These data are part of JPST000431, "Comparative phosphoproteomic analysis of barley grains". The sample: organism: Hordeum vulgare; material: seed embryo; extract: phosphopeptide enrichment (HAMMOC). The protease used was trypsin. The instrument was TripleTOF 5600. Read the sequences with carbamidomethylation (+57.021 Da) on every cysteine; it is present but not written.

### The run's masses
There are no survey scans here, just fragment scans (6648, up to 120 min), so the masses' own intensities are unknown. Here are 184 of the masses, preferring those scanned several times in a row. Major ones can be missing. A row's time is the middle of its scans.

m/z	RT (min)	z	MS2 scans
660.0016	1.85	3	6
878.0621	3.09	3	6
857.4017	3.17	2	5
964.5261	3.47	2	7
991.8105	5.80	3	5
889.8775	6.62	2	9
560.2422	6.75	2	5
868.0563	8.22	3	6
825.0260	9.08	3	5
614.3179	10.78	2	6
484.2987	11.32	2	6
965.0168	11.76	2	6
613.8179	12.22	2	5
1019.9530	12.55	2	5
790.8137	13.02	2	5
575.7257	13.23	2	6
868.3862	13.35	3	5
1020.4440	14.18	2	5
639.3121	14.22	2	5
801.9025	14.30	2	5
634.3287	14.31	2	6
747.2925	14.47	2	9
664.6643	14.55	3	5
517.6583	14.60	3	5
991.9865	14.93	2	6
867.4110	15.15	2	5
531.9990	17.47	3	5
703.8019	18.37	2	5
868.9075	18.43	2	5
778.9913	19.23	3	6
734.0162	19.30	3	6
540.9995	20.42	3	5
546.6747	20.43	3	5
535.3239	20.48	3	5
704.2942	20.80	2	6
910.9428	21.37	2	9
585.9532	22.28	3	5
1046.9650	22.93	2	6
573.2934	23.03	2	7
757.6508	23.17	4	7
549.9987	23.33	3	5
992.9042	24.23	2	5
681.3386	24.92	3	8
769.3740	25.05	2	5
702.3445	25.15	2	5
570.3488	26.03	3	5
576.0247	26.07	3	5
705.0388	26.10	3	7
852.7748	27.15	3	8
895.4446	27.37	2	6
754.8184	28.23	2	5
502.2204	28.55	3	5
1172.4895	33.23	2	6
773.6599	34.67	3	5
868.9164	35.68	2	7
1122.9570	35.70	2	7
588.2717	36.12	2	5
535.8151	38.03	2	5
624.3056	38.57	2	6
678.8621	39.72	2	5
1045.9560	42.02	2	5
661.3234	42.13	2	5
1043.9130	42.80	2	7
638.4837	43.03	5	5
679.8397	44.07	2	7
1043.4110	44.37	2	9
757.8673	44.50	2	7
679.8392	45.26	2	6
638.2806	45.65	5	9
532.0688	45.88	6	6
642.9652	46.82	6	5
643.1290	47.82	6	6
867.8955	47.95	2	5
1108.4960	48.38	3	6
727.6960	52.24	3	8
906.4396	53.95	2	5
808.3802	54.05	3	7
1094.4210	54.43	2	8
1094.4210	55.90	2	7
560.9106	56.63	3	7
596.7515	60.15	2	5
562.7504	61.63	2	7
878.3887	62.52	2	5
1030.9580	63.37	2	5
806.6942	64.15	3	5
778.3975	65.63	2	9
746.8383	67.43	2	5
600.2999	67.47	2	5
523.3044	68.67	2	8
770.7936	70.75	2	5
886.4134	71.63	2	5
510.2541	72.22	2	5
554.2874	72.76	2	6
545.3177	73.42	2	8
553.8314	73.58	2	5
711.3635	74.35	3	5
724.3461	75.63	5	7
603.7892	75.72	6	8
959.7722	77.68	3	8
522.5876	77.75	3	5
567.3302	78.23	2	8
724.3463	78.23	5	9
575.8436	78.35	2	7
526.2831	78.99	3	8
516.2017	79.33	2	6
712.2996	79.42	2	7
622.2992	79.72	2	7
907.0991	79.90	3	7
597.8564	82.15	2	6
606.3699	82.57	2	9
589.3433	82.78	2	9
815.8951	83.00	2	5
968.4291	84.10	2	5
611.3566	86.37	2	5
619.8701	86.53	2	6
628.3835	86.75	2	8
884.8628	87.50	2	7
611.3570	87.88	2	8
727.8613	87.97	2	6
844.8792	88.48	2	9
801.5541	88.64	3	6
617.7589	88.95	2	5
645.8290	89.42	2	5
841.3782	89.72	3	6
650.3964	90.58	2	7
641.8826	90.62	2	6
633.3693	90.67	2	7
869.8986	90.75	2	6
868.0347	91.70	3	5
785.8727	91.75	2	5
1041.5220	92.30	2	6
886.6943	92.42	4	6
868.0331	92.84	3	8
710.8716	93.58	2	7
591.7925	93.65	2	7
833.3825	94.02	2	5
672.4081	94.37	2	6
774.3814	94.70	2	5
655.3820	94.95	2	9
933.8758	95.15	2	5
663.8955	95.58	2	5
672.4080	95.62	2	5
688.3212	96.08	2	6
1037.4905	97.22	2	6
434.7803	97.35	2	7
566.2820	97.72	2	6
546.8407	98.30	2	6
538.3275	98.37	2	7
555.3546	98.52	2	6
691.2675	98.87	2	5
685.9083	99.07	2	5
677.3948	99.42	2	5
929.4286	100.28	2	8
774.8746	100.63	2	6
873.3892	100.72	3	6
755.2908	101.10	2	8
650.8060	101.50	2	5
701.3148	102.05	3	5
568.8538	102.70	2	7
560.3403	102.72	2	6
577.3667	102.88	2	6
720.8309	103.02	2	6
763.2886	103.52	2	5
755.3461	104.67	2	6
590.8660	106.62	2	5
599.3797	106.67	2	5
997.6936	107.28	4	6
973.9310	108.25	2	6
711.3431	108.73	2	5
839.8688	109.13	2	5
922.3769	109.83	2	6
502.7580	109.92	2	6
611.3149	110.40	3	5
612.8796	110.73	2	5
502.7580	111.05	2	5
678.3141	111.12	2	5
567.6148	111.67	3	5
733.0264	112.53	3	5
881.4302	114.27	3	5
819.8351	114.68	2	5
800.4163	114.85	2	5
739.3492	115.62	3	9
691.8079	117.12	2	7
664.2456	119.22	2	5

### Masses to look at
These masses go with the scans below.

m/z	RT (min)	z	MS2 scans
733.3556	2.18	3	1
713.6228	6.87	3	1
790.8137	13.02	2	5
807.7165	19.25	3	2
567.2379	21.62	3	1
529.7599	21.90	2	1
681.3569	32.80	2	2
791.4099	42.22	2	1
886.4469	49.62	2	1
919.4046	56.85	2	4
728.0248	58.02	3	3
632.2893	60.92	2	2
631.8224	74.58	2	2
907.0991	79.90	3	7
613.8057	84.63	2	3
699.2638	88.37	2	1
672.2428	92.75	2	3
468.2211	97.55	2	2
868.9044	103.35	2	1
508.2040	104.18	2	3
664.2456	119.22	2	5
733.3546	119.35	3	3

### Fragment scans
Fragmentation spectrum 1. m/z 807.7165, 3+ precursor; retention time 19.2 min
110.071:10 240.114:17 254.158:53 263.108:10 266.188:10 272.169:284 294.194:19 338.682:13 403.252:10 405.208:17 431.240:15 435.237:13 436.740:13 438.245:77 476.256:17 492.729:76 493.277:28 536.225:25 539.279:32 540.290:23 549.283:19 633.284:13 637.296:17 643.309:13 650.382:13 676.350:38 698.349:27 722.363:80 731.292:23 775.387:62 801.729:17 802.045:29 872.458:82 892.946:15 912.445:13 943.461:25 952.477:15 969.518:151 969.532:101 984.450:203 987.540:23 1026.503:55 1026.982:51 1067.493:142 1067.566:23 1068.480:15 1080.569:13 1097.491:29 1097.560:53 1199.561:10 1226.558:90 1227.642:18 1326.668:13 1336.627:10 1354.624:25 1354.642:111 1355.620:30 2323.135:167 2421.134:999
Ion assignments:
y2+: 272.17
y4+: 536.23
y9+: 1067.49
b2+: 254.16
b8+: 722.36
b10+: 984.45
b10++: 492.73
b12+: 1226.56
b13+: 1354.64
b17++: 892.95
b18++: 943.46
y4-H3PO4+: 438.25
y6-H3PO4+: 676.35
y6-H3PO4++: 338.68
y8-H3PO4+: 872.46
y8-H3PO4++: 436.74
y9-H3PO4+: 969.53
y19-H2O++: 1026.98
b5-NH3+: 476.26
b13-H2O+: 1336.63
b20-H3PO4++: 1026.50
parent-NH3+++: 802.05
parent+: 2421.13
PPVH internal: 431.24
PVHT internal: 435.24
imm(H): 110.07
Assignment: PRPAAGGDFDIEQPPVHTPS[Phospho]PR
Posterior probability: 90%

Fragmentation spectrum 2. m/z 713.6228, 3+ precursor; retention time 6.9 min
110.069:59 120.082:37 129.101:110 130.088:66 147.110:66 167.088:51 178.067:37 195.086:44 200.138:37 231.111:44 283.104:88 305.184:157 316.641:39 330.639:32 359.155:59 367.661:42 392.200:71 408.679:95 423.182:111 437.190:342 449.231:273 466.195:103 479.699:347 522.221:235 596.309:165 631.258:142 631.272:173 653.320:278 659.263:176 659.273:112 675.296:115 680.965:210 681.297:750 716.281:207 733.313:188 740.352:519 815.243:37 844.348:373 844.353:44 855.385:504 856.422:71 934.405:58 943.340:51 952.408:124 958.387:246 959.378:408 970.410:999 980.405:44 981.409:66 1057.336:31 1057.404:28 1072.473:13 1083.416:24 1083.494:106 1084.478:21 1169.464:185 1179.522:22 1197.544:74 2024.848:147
Ion assignments:
y3+: 305.18
y5+: 449.23
y6+: 596.31
y7+: 653.32
y8+: 740.35
y9+: 855.39
y10+: 970.41
y11+: 1083.49
y12+: 1197.54
b10+: 1169.46
y1-H2O+: 129.10
y1-NH3+: 130.09
y10-H2O+: 952.41
y12-H2O+: 1179.52
b6-H3PO4+: 659.27
b7-H3PO4+: 716.28
b8-H3PO4+: 844.35
b9-H3PO4+: 958.39
b9-H3PO4++: 479.70
a2+: 231.11
parent-H3PO4+++: 680.97
HG internal: 195.09
HGQN internal: 437.19
imm(H): 110.07
imm(F): 120.08
Assignment: [Gln->pyro-Glu]-QFS[Phospho]HGHGQNIDDSGFGSGTK
Posterior probability: 99%

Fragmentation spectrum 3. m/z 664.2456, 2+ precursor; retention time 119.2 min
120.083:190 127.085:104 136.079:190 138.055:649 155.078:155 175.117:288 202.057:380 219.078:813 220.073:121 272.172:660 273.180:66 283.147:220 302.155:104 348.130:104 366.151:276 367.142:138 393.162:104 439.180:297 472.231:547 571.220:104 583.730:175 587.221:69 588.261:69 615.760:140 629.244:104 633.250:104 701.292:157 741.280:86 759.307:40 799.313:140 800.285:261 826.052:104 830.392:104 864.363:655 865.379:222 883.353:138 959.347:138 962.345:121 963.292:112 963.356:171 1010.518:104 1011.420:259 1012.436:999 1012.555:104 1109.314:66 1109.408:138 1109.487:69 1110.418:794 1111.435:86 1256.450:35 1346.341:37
Ion assignments:
y1+: 175.12
y2+: 272.17
y7+: 962.35
y8+: 1109.41
y9+: 1256.45
b2+: 219.08
b3+: 366.15
y4-H3PO4+: 472.23
y6-H3PO4+: 701.29
y7-H3PO4+: 864.36
y8-H3PO4+: 1011.42
imm(F): 120.08
Assignment: AM[Oxidation]FYNDMS[Phospho]PR
Posterior probability: 99%

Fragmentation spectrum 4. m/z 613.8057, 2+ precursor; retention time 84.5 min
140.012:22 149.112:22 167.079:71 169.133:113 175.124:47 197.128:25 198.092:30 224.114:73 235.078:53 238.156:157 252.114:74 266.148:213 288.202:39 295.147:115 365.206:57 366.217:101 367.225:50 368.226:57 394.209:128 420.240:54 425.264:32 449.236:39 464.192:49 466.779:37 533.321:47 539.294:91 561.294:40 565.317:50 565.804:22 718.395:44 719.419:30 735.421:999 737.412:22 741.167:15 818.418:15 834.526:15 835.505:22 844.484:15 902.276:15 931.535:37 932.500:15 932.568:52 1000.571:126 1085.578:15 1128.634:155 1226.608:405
Ion assignments:
y2+: 288.20
y3+: 425.26
y4+: 539.29
y6+: 735.42
y8+: 931.54
y6-NH3+: 718.40
y9-H3PO4+: 1000.57
b5-H3PO4+: 394.21
Assignment: AGS[Phospho]PVPVNHLR
Posterior probability: 99%

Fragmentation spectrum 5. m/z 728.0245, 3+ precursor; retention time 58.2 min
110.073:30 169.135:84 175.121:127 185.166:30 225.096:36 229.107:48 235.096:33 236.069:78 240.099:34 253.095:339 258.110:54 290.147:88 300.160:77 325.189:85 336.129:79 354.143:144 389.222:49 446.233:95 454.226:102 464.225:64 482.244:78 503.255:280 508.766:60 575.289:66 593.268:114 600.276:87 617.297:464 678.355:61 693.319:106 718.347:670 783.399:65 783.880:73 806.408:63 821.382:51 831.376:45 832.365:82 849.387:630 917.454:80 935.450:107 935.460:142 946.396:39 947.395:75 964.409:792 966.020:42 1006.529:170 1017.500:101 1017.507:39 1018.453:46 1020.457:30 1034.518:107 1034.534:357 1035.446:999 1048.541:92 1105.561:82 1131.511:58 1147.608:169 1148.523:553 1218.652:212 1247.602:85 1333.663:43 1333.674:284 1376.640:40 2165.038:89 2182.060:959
Ion assignments:
y1+: 175.12
y2+: 290.15
y4+: 446.23
y5+: 503.26
y6+: 617.30
y7+: 718.35
y8+: 849.39
y9+: 964.41
y10+: 1035.45
y11+: 1148.52
y12+: 1247.60
y13+: 1376.64
b2+: 253.10
b3+: 354.14
b4+: 482.24
b6+: 678.36
b7+: 806.41
b8+: 935.46
b9+: 1034.53
b10+: 1147.61
b11+: 1218.65
b12+: 1333.67
b14++: 783.40
y6-NH3+: 600.28
y8-H2O+: 831.38
y8-NH3+: 832.37
y9-H2O+: 946.40
y9-NH3+: 947.40
y11-NH3+: 1131.51
b3-H2O+: 336.13
b4-H2O+: 464.23
b8-H2O+: 917.45
b9-NH3+: 1017.50
b9-H2O++: 508.77
a2+: 225.10
a9+: 1006.53
parent+: 2182.06
QQ[Deamidated] internal: 258.11
PVQ internal: 325.19
PVQQ[Deamidated] internal: 454.23
imm(H): 110.07
Assignment: DHTKPVQQ[Deamidated]VLADMTNGGVDR
Posterior probability: 95%

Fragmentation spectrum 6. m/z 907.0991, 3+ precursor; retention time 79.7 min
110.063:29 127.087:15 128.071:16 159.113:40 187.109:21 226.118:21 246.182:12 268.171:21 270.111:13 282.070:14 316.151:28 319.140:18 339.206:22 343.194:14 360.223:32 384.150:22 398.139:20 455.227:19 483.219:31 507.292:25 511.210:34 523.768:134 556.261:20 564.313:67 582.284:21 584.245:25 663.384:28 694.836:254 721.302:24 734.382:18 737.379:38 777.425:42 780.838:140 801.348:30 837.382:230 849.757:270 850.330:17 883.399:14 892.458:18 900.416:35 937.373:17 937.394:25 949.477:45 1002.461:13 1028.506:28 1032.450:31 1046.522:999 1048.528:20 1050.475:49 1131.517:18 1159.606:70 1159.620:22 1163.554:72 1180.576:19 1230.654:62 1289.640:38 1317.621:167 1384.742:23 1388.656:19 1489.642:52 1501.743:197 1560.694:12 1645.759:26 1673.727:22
Ion assignments: none
Assignment: unassigned

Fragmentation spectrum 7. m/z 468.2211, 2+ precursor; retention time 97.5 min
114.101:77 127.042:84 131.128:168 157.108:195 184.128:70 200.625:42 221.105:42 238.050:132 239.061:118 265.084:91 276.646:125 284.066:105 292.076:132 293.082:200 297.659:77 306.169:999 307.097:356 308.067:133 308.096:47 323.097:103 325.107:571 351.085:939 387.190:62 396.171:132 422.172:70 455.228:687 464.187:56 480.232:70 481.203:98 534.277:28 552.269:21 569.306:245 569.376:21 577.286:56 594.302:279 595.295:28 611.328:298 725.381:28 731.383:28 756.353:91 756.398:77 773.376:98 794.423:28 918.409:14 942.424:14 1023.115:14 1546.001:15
Ion assignments:
y4+: 480.23
y5+: 577.29
y1-H2O+: 157.11
Assignment: RDSPSM[Oxidation]AR
Posterior probability: 50%

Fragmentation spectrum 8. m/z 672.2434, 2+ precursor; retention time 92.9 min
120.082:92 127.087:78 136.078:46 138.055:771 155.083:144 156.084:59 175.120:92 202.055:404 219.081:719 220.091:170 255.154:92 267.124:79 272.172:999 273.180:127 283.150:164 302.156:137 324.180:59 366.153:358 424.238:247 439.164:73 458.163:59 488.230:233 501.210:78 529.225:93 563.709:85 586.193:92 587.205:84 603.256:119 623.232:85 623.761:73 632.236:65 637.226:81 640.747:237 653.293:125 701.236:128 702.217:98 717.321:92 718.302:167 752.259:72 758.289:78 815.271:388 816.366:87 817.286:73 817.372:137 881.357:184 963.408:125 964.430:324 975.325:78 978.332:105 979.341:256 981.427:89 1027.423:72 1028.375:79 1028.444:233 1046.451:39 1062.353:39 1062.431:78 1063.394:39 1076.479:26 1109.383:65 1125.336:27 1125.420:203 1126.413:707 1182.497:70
Relative to scan 3, the neutral mass is about 16.00 Da heavier. Recurring here: that scan's b2+, b3+, y1+ and y2+. Shifted by that mass: that scan's y7+ to 978.33, y8+ to 1125.42.
Ion assignments:
y1+: 175.12
y2+: 272.17
y3+: 439.16
y5+: 701.24
y6+: 815.27
y7+: 978.33
y8+: 1125.42
b2+: 219.08
b3+: 366.15
b6+: 758.29
y4-H3PO4+: 488.23
y5-H3PO4+: 603.26
y8-H3PO4+: 1027.42
b2-CH4SO+: 155.08
imm(F): 120.08
imm(Y): 136.08
Assignment: AM[Oxidation]FYNDM[Oxidation]S[Phospho]PR
Posterior probability: 99%

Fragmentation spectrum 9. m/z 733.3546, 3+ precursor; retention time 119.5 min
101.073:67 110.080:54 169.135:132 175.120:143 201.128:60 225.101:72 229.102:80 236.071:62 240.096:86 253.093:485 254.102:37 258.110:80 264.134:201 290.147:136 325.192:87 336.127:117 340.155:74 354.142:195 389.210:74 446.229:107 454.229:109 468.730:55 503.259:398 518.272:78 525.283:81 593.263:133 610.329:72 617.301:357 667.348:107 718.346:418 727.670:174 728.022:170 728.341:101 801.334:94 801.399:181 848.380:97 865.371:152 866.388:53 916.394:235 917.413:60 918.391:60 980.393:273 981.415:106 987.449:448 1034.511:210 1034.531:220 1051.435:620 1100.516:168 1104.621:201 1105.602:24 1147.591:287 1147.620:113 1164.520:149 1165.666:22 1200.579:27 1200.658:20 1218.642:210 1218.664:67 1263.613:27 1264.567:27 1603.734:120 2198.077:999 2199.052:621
Ion assignments:
y1+: 175.12
y2+: 290.15
y3+: 389.21
y4+: 446.23
y5+: 503.26
y6+: 617.30
y7+: 718.35
y8+: 865.37
y9+: 980.39
y10+: 1051.44
y11+: 1164.52
y12+: 1263.61
b2+: 253.09
b3+: 354.14
b9+: 1034.53
b10+: 1147.62
b11+: 1218.64
b12++: 667.35
y10-CH4SO+: 987.45
b3-H2O+: 336.13
b11-H2O+: 1200.66
a2+: 225.10
parent-NH3+++: 727.67
Q[Deamidated]Q internal: 258.11
PVQ[Deamidated]Q internal: 454.23
Assignment: DHTKPVQ[Deamidated]QVLADM[Oxidation]TNGGVDR
Posterior probability: 45%
Runners-up: DHTKPVQQ[Deamidated]VLADM[Oxidation]TNGGVDR, 45%
The site of the modification is ambiguous.

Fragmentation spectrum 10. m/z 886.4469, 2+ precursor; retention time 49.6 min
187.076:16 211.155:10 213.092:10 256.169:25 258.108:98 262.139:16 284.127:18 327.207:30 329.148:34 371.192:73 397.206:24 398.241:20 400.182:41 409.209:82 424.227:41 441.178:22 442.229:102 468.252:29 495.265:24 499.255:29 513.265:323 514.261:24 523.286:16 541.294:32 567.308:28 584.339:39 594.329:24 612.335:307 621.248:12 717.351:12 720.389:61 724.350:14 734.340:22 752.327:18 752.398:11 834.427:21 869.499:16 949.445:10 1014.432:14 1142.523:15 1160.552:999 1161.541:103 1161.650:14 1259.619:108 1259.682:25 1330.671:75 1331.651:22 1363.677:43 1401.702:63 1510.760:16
Ion assignments:
y2+: 262.14
y3+: 409.21
y6+: 720.39
y7+: 834.43
y8+: 949.45
y10+: 1160.55
y11+: 1259.62
y12+: 1330.67
y13+: 1401.70
b3+: 258.11
b4+: 371.19
b5+: 442.23
b6+: 513.27
b7+: 612.34
b14+: 1363.68
b15+: 1510.76
b5-H2O+: 424.23
b6-H2O+: 495.27
b7-H2O+: 594.33
a7+: 584.34
Assignment: DAALAAVPNDNPTIFDK
Posterior probability: 99%

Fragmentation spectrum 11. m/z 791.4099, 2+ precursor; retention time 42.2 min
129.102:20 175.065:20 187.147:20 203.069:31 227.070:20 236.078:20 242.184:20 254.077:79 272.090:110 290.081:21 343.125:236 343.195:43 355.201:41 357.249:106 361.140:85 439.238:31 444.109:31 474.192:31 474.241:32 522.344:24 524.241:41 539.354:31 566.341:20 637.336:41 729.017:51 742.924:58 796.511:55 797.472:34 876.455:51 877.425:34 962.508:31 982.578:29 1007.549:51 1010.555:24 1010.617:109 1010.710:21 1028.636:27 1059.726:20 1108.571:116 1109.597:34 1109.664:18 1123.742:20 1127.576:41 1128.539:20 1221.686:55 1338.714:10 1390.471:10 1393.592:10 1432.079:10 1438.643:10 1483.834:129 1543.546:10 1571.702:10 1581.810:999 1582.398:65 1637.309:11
Ion assignments:
y3+: 357.25
y4+: 524.24
y5+: 637.34
y8+: 1007.55
y10+: 1221.69
b2+: 203.07
b4+: 361.14
y1-H2O+: 129.10
y2-H2O+: 242.18
y5-H3PO4+: 539.35
y7-H2O+: 876.46
y9-H3PO4+: 1010.62
b3-H2O+: 272.09
b4-H2O+: 343.13
b11-H3PO4+: 1127.58
parent+: 1581.81
Assignment: DSSAITIEKLS[Phospho]PLK
Posterior probability: 99%

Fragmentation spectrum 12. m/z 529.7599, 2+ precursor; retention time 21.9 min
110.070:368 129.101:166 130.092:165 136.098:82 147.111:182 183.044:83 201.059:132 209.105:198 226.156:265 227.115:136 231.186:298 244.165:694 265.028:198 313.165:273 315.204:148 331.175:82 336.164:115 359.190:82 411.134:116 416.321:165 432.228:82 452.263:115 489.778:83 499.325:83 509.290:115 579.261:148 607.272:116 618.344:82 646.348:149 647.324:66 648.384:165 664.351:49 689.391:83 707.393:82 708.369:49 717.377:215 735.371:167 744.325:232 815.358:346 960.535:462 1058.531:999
Ion assignments:
y1+: 147.11
y2+: 244.17
y3+: 315.20
y4+: 452.26
y6+: 648.38
b3+: 411.13
b5+: 607.27
b6+: 744.33
b7+: 815.36
y2-H2O+: 226.16
b2-NH3+: 227.12
b3-H3PO4+: 313.17
b5-H3PO4+: 509.29
b6-H3PO4+: 646.35
b7-H3PO4+: 717.38
b7-H3PO4++: 359.19
HA internal: 209.11
imm(H): 110.07
Assignment: SRS[Phospho]PVHAPK
Posterior probability: 98%

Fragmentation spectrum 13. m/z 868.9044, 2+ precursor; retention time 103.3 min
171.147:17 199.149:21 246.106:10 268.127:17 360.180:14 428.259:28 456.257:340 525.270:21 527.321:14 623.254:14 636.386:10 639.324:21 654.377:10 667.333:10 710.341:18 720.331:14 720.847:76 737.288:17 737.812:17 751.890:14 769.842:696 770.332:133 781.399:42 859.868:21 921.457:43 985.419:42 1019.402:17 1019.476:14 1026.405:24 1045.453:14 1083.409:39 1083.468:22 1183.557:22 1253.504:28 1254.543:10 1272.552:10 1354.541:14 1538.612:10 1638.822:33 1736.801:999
Ion assignments:
y4+: 456.26
y5+: 623.25
y6+: 737.29
y9+: 1026.41
y10+: 1083.41
y15++: 769.84
b7+: 654.38
y5-H3PO4+: 525.27
y6-H3PO4+: 639.32
y8-H3PO4+: 781.40
y15-H3PO4++: 720.85
b13-H3PO4+: 1183.56
a2+: 171.15
parent+: 1736.80
STG internal: 246.11
Assignment: VVPSTGIGM[Oxidation]AANS[Phospho]PPSR
Posterior probability: 90%

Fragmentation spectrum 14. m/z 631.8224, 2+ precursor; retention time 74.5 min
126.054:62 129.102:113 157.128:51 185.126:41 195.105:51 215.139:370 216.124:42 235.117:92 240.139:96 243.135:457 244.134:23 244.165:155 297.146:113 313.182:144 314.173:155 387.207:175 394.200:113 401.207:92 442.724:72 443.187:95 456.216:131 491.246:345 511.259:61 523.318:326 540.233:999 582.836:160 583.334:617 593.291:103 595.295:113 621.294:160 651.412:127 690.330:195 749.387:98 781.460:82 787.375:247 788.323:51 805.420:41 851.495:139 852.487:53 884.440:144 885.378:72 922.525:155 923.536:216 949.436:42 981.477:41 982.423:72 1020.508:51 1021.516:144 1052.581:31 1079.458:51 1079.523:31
Ion assignments:
y2+: 244.17
y5+: 621.29
y6+: 749.39
y9+: 1020.51
b2+: 243.14
b3+: 314.17
b8+: 852.49
y1-H2O+: 129.10
y3-H3PO4+: 313.18
y5-H3PO4+: 523.32
y6-H3PO4+: 651.41
y8-H3PO4+: 851.50
y9-H3PO4+: 922.53
a2+: 215.14
parent-H3PO4++: 582.84
Assignment: LEAAEKPLS[Phospho]PK
Posterior probability: 99%

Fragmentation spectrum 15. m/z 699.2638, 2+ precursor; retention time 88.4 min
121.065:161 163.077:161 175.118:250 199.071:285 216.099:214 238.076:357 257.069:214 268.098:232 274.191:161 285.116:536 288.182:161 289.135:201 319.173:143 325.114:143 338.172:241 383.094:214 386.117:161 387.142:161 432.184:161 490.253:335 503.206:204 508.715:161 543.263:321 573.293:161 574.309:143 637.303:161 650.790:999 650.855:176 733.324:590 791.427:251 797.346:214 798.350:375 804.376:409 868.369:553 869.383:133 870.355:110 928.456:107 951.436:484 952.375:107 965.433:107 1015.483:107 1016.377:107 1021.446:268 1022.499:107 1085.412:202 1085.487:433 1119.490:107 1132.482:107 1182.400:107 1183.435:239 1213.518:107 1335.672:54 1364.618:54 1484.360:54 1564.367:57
Ion assignments:
y1+: 175.12
y2+: 274.19
y4+: 490.25
y5+: 637.30
y7+: 868.37
b2+: 216.10
b3+: 383.09
y7-CH4SO+: 804.38
y8-CH4SO+: 951.44
b2-NH3+: 199.07
b3-H3PO4+: 285.12
b4-H3PO4+: 432.18
Assignment: SQS[Phospho]FACM[Oxidation]SEVR
Posterior probability: 98%

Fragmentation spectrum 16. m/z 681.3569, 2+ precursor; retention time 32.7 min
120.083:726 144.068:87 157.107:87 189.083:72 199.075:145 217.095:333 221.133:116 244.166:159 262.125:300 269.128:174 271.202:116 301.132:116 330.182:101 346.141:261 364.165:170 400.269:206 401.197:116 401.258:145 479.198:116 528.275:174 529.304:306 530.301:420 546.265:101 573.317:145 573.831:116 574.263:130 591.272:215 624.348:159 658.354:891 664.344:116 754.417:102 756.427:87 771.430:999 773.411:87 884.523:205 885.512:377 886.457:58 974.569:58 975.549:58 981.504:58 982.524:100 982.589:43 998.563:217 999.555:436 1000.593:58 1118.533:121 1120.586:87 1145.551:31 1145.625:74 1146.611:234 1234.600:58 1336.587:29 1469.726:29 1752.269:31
Ion assignments:
y2+: 244.17
y6+: 658.35
y7+: 771.43
y8+: 884.52
b6+: 591.27
b11+: 1118.53
y7-NH3+: 754.42
Assignment: M[Oxidation]SATAILSVNNPK
Posterior probability: 90%

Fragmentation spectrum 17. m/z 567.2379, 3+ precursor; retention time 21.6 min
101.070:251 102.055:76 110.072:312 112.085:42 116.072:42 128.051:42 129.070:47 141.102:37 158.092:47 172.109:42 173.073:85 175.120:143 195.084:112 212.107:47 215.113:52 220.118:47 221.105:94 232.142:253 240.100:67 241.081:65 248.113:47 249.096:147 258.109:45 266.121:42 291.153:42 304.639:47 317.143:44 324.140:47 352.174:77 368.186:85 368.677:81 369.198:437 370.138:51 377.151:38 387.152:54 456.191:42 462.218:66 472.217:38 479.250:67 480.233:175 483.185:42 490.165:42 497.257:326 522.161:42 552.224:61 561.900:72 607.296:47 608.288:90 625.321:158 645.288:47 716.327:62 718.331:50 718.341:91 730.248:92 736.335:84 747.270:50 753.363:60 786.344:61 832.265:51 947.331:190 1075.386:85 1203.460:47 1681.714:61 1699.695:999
Ion assignments:
y1+: 175.12
y4+: 607.30
y5+: 736.34
y5++: 368.68
y8+: 1075.39
b2+: 241.08
b6+: 625.32
y1-NH3+: 158.09
y5-H2O+: 718.33
b6-NH3+: 608.29
b9-NH3+: 947.33
parent+: 1699.70
imm(Q): 101.07
imm(E): 102.06
imm(R-NH3): 112.09
Assignment: [Gln->pyro-Glu]-QEASLLGS[Phospho]DEM[Oxidation]ERR
Posterior probability: 85%

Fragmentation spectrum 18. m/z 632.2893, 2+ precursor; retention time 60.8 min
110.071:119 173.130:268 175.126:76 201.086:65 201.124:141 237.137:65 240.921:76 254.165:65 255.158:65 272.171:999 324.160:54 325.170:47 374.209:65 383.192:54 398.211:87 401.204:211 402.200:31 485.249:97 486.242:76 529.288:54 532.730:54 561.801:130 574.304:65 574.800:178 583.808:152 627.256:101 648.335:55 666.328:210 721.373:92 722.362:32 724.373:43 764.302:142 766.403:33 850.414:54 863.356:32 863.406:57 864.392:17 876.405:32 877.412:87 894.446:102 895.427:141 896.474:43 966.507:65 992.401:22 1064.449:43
Ion assignments:
y2+: 272.17
y5+: 627.26
y6+: 764.30
b2+: 201.12
b4+: 401.20
b7+: 724.37
b9+: 992.40
y6-H3PO4+: 666.33
b4-H2O+: 383.19
b9-H3PO4+: 894.45
a2+: 173.13
AE internal: 201.09
VH internal: 237.14
imm(H): 110.07
Assignment: SLAEVHSTS[Phospho]PR
Posterior probability: 95%

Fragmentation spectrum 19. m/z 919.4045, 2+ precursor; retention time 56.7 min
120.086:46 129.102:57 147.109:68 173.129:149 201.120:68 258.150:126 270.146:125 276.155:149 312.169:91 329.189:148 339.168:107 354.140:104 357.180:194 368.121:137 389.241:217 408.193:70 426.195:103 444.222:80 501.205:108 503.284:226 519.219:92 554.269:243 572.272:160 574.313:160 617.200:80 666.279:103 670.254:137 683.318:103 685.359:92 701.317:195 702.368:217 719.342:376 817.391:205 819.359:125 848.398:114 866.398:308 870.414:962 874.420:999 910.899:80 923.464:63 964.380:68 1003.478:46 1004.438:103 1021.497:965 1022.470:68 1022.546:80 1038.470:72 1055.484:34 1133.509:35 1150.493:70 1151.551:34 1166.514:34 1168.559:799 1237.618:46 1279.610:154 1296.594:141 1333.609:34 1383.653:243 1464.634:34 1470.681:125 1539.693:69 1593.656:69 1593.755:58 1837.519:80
Ion assignments:
y2+: 276.16
y3+: 389.24
y4+: 503.28
y5+: 574.31
y6+: 702.37
y7+: 817.39
y8+: 874.42
y9+: 1021.50
y10+: 1168.56
y12+: 1383.65
y13+: 1470.68
y14++: 819.36
b2+: 201.12
b3+: 368.12
b6+: 670.25
b8+: 964.38
y1-H2O+: 129.10
y2-H2O+: 258.15
y6-NH3+: 685.36
y9-H2O+: 1003.48
y10-NH3+: 1151.55
y11-NH3+: 1279.61
y12-H2O++: 683.32
y14-H3PO4+: 1539.69
b3-H3PO4+: 270.15
b4-H3PO4+: 357.18
b6-H3PO4+: 572.27
b7-H3PO4+: 719.34
b8-H3PO4+: 866.40
b10-H3PO4+: 1038.47
b11-H3PO4+: 1166.51
a2+: 173.13
parent-H3PO4++: 870.41
parent-NH3++: 910.90
Assignment: SIS[Phospho]SSQFFGDQANLEK
Posterior probability: 85%
Runners-up: S[Phospho]ISSSQFFGDQANLEK, 10%
The site of the modification is ambiguous.

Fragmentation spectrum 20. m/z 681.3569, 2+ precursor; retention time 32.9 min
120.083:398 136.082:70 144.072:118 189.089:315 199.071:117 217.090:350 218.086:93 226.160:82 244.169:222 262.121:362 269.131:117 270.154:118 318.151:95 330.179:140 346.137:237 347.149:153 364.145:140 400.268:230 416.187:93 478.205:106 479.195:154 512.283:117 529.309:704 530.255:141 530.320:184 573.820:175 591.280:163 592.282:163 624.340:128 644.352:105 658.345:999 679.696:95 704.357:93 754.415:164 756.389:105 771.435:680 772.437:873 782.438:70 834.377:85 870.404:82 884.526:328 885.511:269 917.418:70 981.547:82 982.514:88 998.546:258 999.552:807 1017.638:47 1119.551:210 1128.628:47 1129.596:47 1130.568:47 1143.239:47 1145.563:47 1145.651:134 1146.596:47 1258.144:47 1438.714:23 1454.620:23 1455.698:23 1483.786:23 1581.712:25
The same precursor as scan 16 and at about the same time. Shared peaks include scan 16's b6+, y2+, y6+, y7+ and y8+.
Ion assignments:
y2+: 244.17
y6+: 658.35
y7+: 771.44
y8+: 884.53
b5+: 478.21
b6+: 591.28
b7+: 704.36
y7-NH3+: 754.42
Assignment: M[Oxidation]SATAILSVNNPK
Posterior probability: 85%

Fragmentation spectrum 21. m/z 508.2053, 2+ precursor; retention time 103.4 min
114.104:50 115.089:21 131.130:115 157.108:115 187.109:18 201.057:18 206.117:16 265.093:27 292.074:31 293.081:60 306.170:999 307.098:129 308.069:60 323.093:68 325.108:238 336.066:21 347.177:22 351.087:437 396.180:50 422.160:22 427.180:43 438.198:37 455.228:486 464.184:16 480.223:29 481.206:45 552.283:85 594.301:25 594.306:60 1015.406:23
Ion assignments:
y4+: 480.22
y1-H2O+: 157.11
parent+: 1015.41
Assignment: RDS[Phospho]PSM[Oxidation]AR
Posterior probability: 35%

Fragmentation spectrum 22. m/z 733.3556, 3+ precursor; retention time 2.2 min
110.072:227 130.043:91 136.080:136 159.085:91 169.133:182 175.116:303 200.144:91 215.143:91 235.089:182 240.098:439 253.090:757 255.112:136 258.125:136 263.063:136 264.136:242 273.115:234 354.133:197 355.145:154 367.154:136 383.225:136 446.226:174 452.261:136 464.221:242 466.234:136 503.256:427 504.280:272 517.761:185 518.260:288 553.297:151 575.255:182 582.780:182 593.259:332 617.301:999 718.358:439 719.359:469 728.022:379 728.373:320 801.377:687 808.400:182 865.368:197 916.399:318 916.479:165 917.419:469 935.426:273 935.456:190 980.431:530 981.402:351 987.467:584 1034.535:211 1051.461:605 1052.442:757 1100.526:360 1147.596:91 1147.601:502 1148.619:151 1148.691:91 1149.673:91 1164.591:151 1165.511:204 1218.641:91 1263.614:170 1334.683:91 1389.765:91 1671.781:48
Relative to scan 5, this peptide measures about 15.99 Da heavier. Recurring here: scan 5's b8+, b9+, b10+, b11+, y1+, y5+, y6+ and y7+. Shifted by that mass: that scan's y8+ to 865.37, y10+ to 1051.46, y12+ to 1263.61.
Ion assignments:
y1+: 175.12
y5+: 503.26
y6+: 617.30
y7+: 718.36
y8+: 865.37
y10+: 1051.46
y11++: 582.78
y12+: 1263.61
b2+: 253.09
b8+: 935.46
b9+: 1034.54
b9++: 517.76
b10+: 1147.60
b11+: 1218.64
y2-NH3+: 273.12
y11-CH4SO+: 1100.53
y15-H2O++: 801.38
b4-H2O+: 464.22
PVQQ[Deamidated]V internal: 553.30
imm(H): 110.07
Assignment: DHTKPVQQ[Deamidated]VLADM[Oxidation]TNGGVDR
Posterior probability: 50%
Runners-up: DHTKPVQ[Deamidated]QVLADM[Oxidation]TNGGVDR, 45%
The site of the modification is ambiguous.

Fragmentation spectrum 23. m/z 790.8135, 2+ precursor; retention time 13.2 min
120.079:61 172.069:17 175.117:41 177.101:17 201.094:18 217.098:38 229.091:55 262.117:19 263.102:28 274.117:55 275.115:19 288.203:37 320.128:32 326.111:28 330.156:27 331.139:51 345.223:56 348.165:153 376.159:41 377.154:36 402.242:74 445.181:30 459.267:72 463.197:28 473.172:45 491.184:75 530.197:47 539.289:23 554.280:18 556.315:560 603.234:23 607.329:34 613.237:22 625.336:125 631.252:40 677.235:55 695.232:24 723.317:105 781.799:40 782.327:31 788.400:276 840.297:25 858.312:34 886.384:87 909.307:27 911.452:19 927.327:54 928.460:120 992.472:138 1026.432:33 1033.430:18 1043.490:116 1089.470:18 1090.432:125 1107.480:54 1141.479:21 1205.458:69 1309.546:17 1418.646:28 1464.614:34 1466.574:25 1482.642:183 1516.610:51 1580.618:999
Ion assignments:
y1+: 175.12
y2+: 288.20
y3+: 345.22
y4+: 402.24
y5+: 459.27
y6+: 556.32
y7+: 723.32
y8+: 886.38
y9+: 1033.43
y10+: 1090.43
y11+: 1205.46
y11++: 603.23
y14+: 1466.57
b3+: 172.07
b4+: 229.09
b5+: 376.16
b6+: 491.18
b8+: 695.23
b9+: 858.31
y6-NH3+: 539.29
y7-H3PO4+: 625.34
y8-H3PO4+: 788.40
y10-H3PO4+: 992.47
y10-CH4SO+: 1026.43
y11-H3PO4+: 1107.48
b6-H2O+: 473.17
b7-H2O+: 530.20
b8-H2O+: 677.24
b9-H2O+: 840.30
b10-H3PO4+: 927.33
a5+: 348.17
parent-H2O++: 781.80
parent+: 1580.62
GGF internal: 262.12
FD internal: 263.10
imm(F): 120.08
Assignment: GGGGFDGM[Oxidation]YS[Phospho]PGGGLR
Posterior probability: 99%

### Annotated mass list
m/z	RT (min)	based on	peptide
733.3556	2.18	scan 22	DHTKPVQQ[Deamidated]VLADM[Oxidation]TNGGVDR (site uncertain)
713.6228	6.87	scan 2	[Gln->pyro-Glu]-QFS[Phospho]HGHGQNIDDSGFGSGTK
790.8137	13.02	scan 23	GGGGFDGM[Oxidation]YS[Phospho]PGGGLR
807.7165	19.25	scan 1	PRPAAGGDFDIEQPPVHTPS[Phospho]PR
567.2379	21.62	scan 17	[Gln->pyro-Glu]-QEASLLGS[Phospho]DEM[Oxidation]ERR
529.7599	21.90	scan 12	SRS[Phospho]PVHAPK
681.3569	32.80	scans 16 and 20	M[Oxidation]SATAILSVNNPK
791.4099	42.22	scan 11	DSSAITIEKLS[Phospho]PLK
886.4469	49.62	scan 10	DAALAAVPNDNPTIFDK
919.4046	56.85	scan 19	SIS[Phospho]SSQFFGDQANLEK (site uncertain)
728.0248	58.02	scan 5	DHTKPVQQ[Deamidated]VLADMTNGGVDR
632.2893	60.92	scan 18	SLAEVHSTS[Phospho]PR
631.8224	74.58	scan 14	LEAAEKPLS[Phospho]PK
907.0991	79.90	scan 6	no label
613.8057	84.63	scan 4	AGS[Phospho]PVPVNHLR
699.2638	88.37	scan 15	SQS[Phospho]FACM[Oxidation]SEVR
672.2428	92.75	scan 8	AM[Oxidation]FYNDM[Oxidation]S[Phospho]PR
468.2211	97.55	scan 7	RDSPSM[Oxidation]AR (only a guess)
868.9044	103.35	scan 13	VVPSTGIGM[Oxidation]AANS[Phospho]PPSR
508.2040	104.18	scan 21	RDS[Phospho]PSM[Oxidation]AR (only a guess)
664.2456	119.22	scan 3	AM[Oxidation]FYNDMS[Phospho]PR
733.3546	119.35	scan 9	DHTKPVQ[Deamidated]QVLADM[Oxidation]TNGGVDR (site uncertain)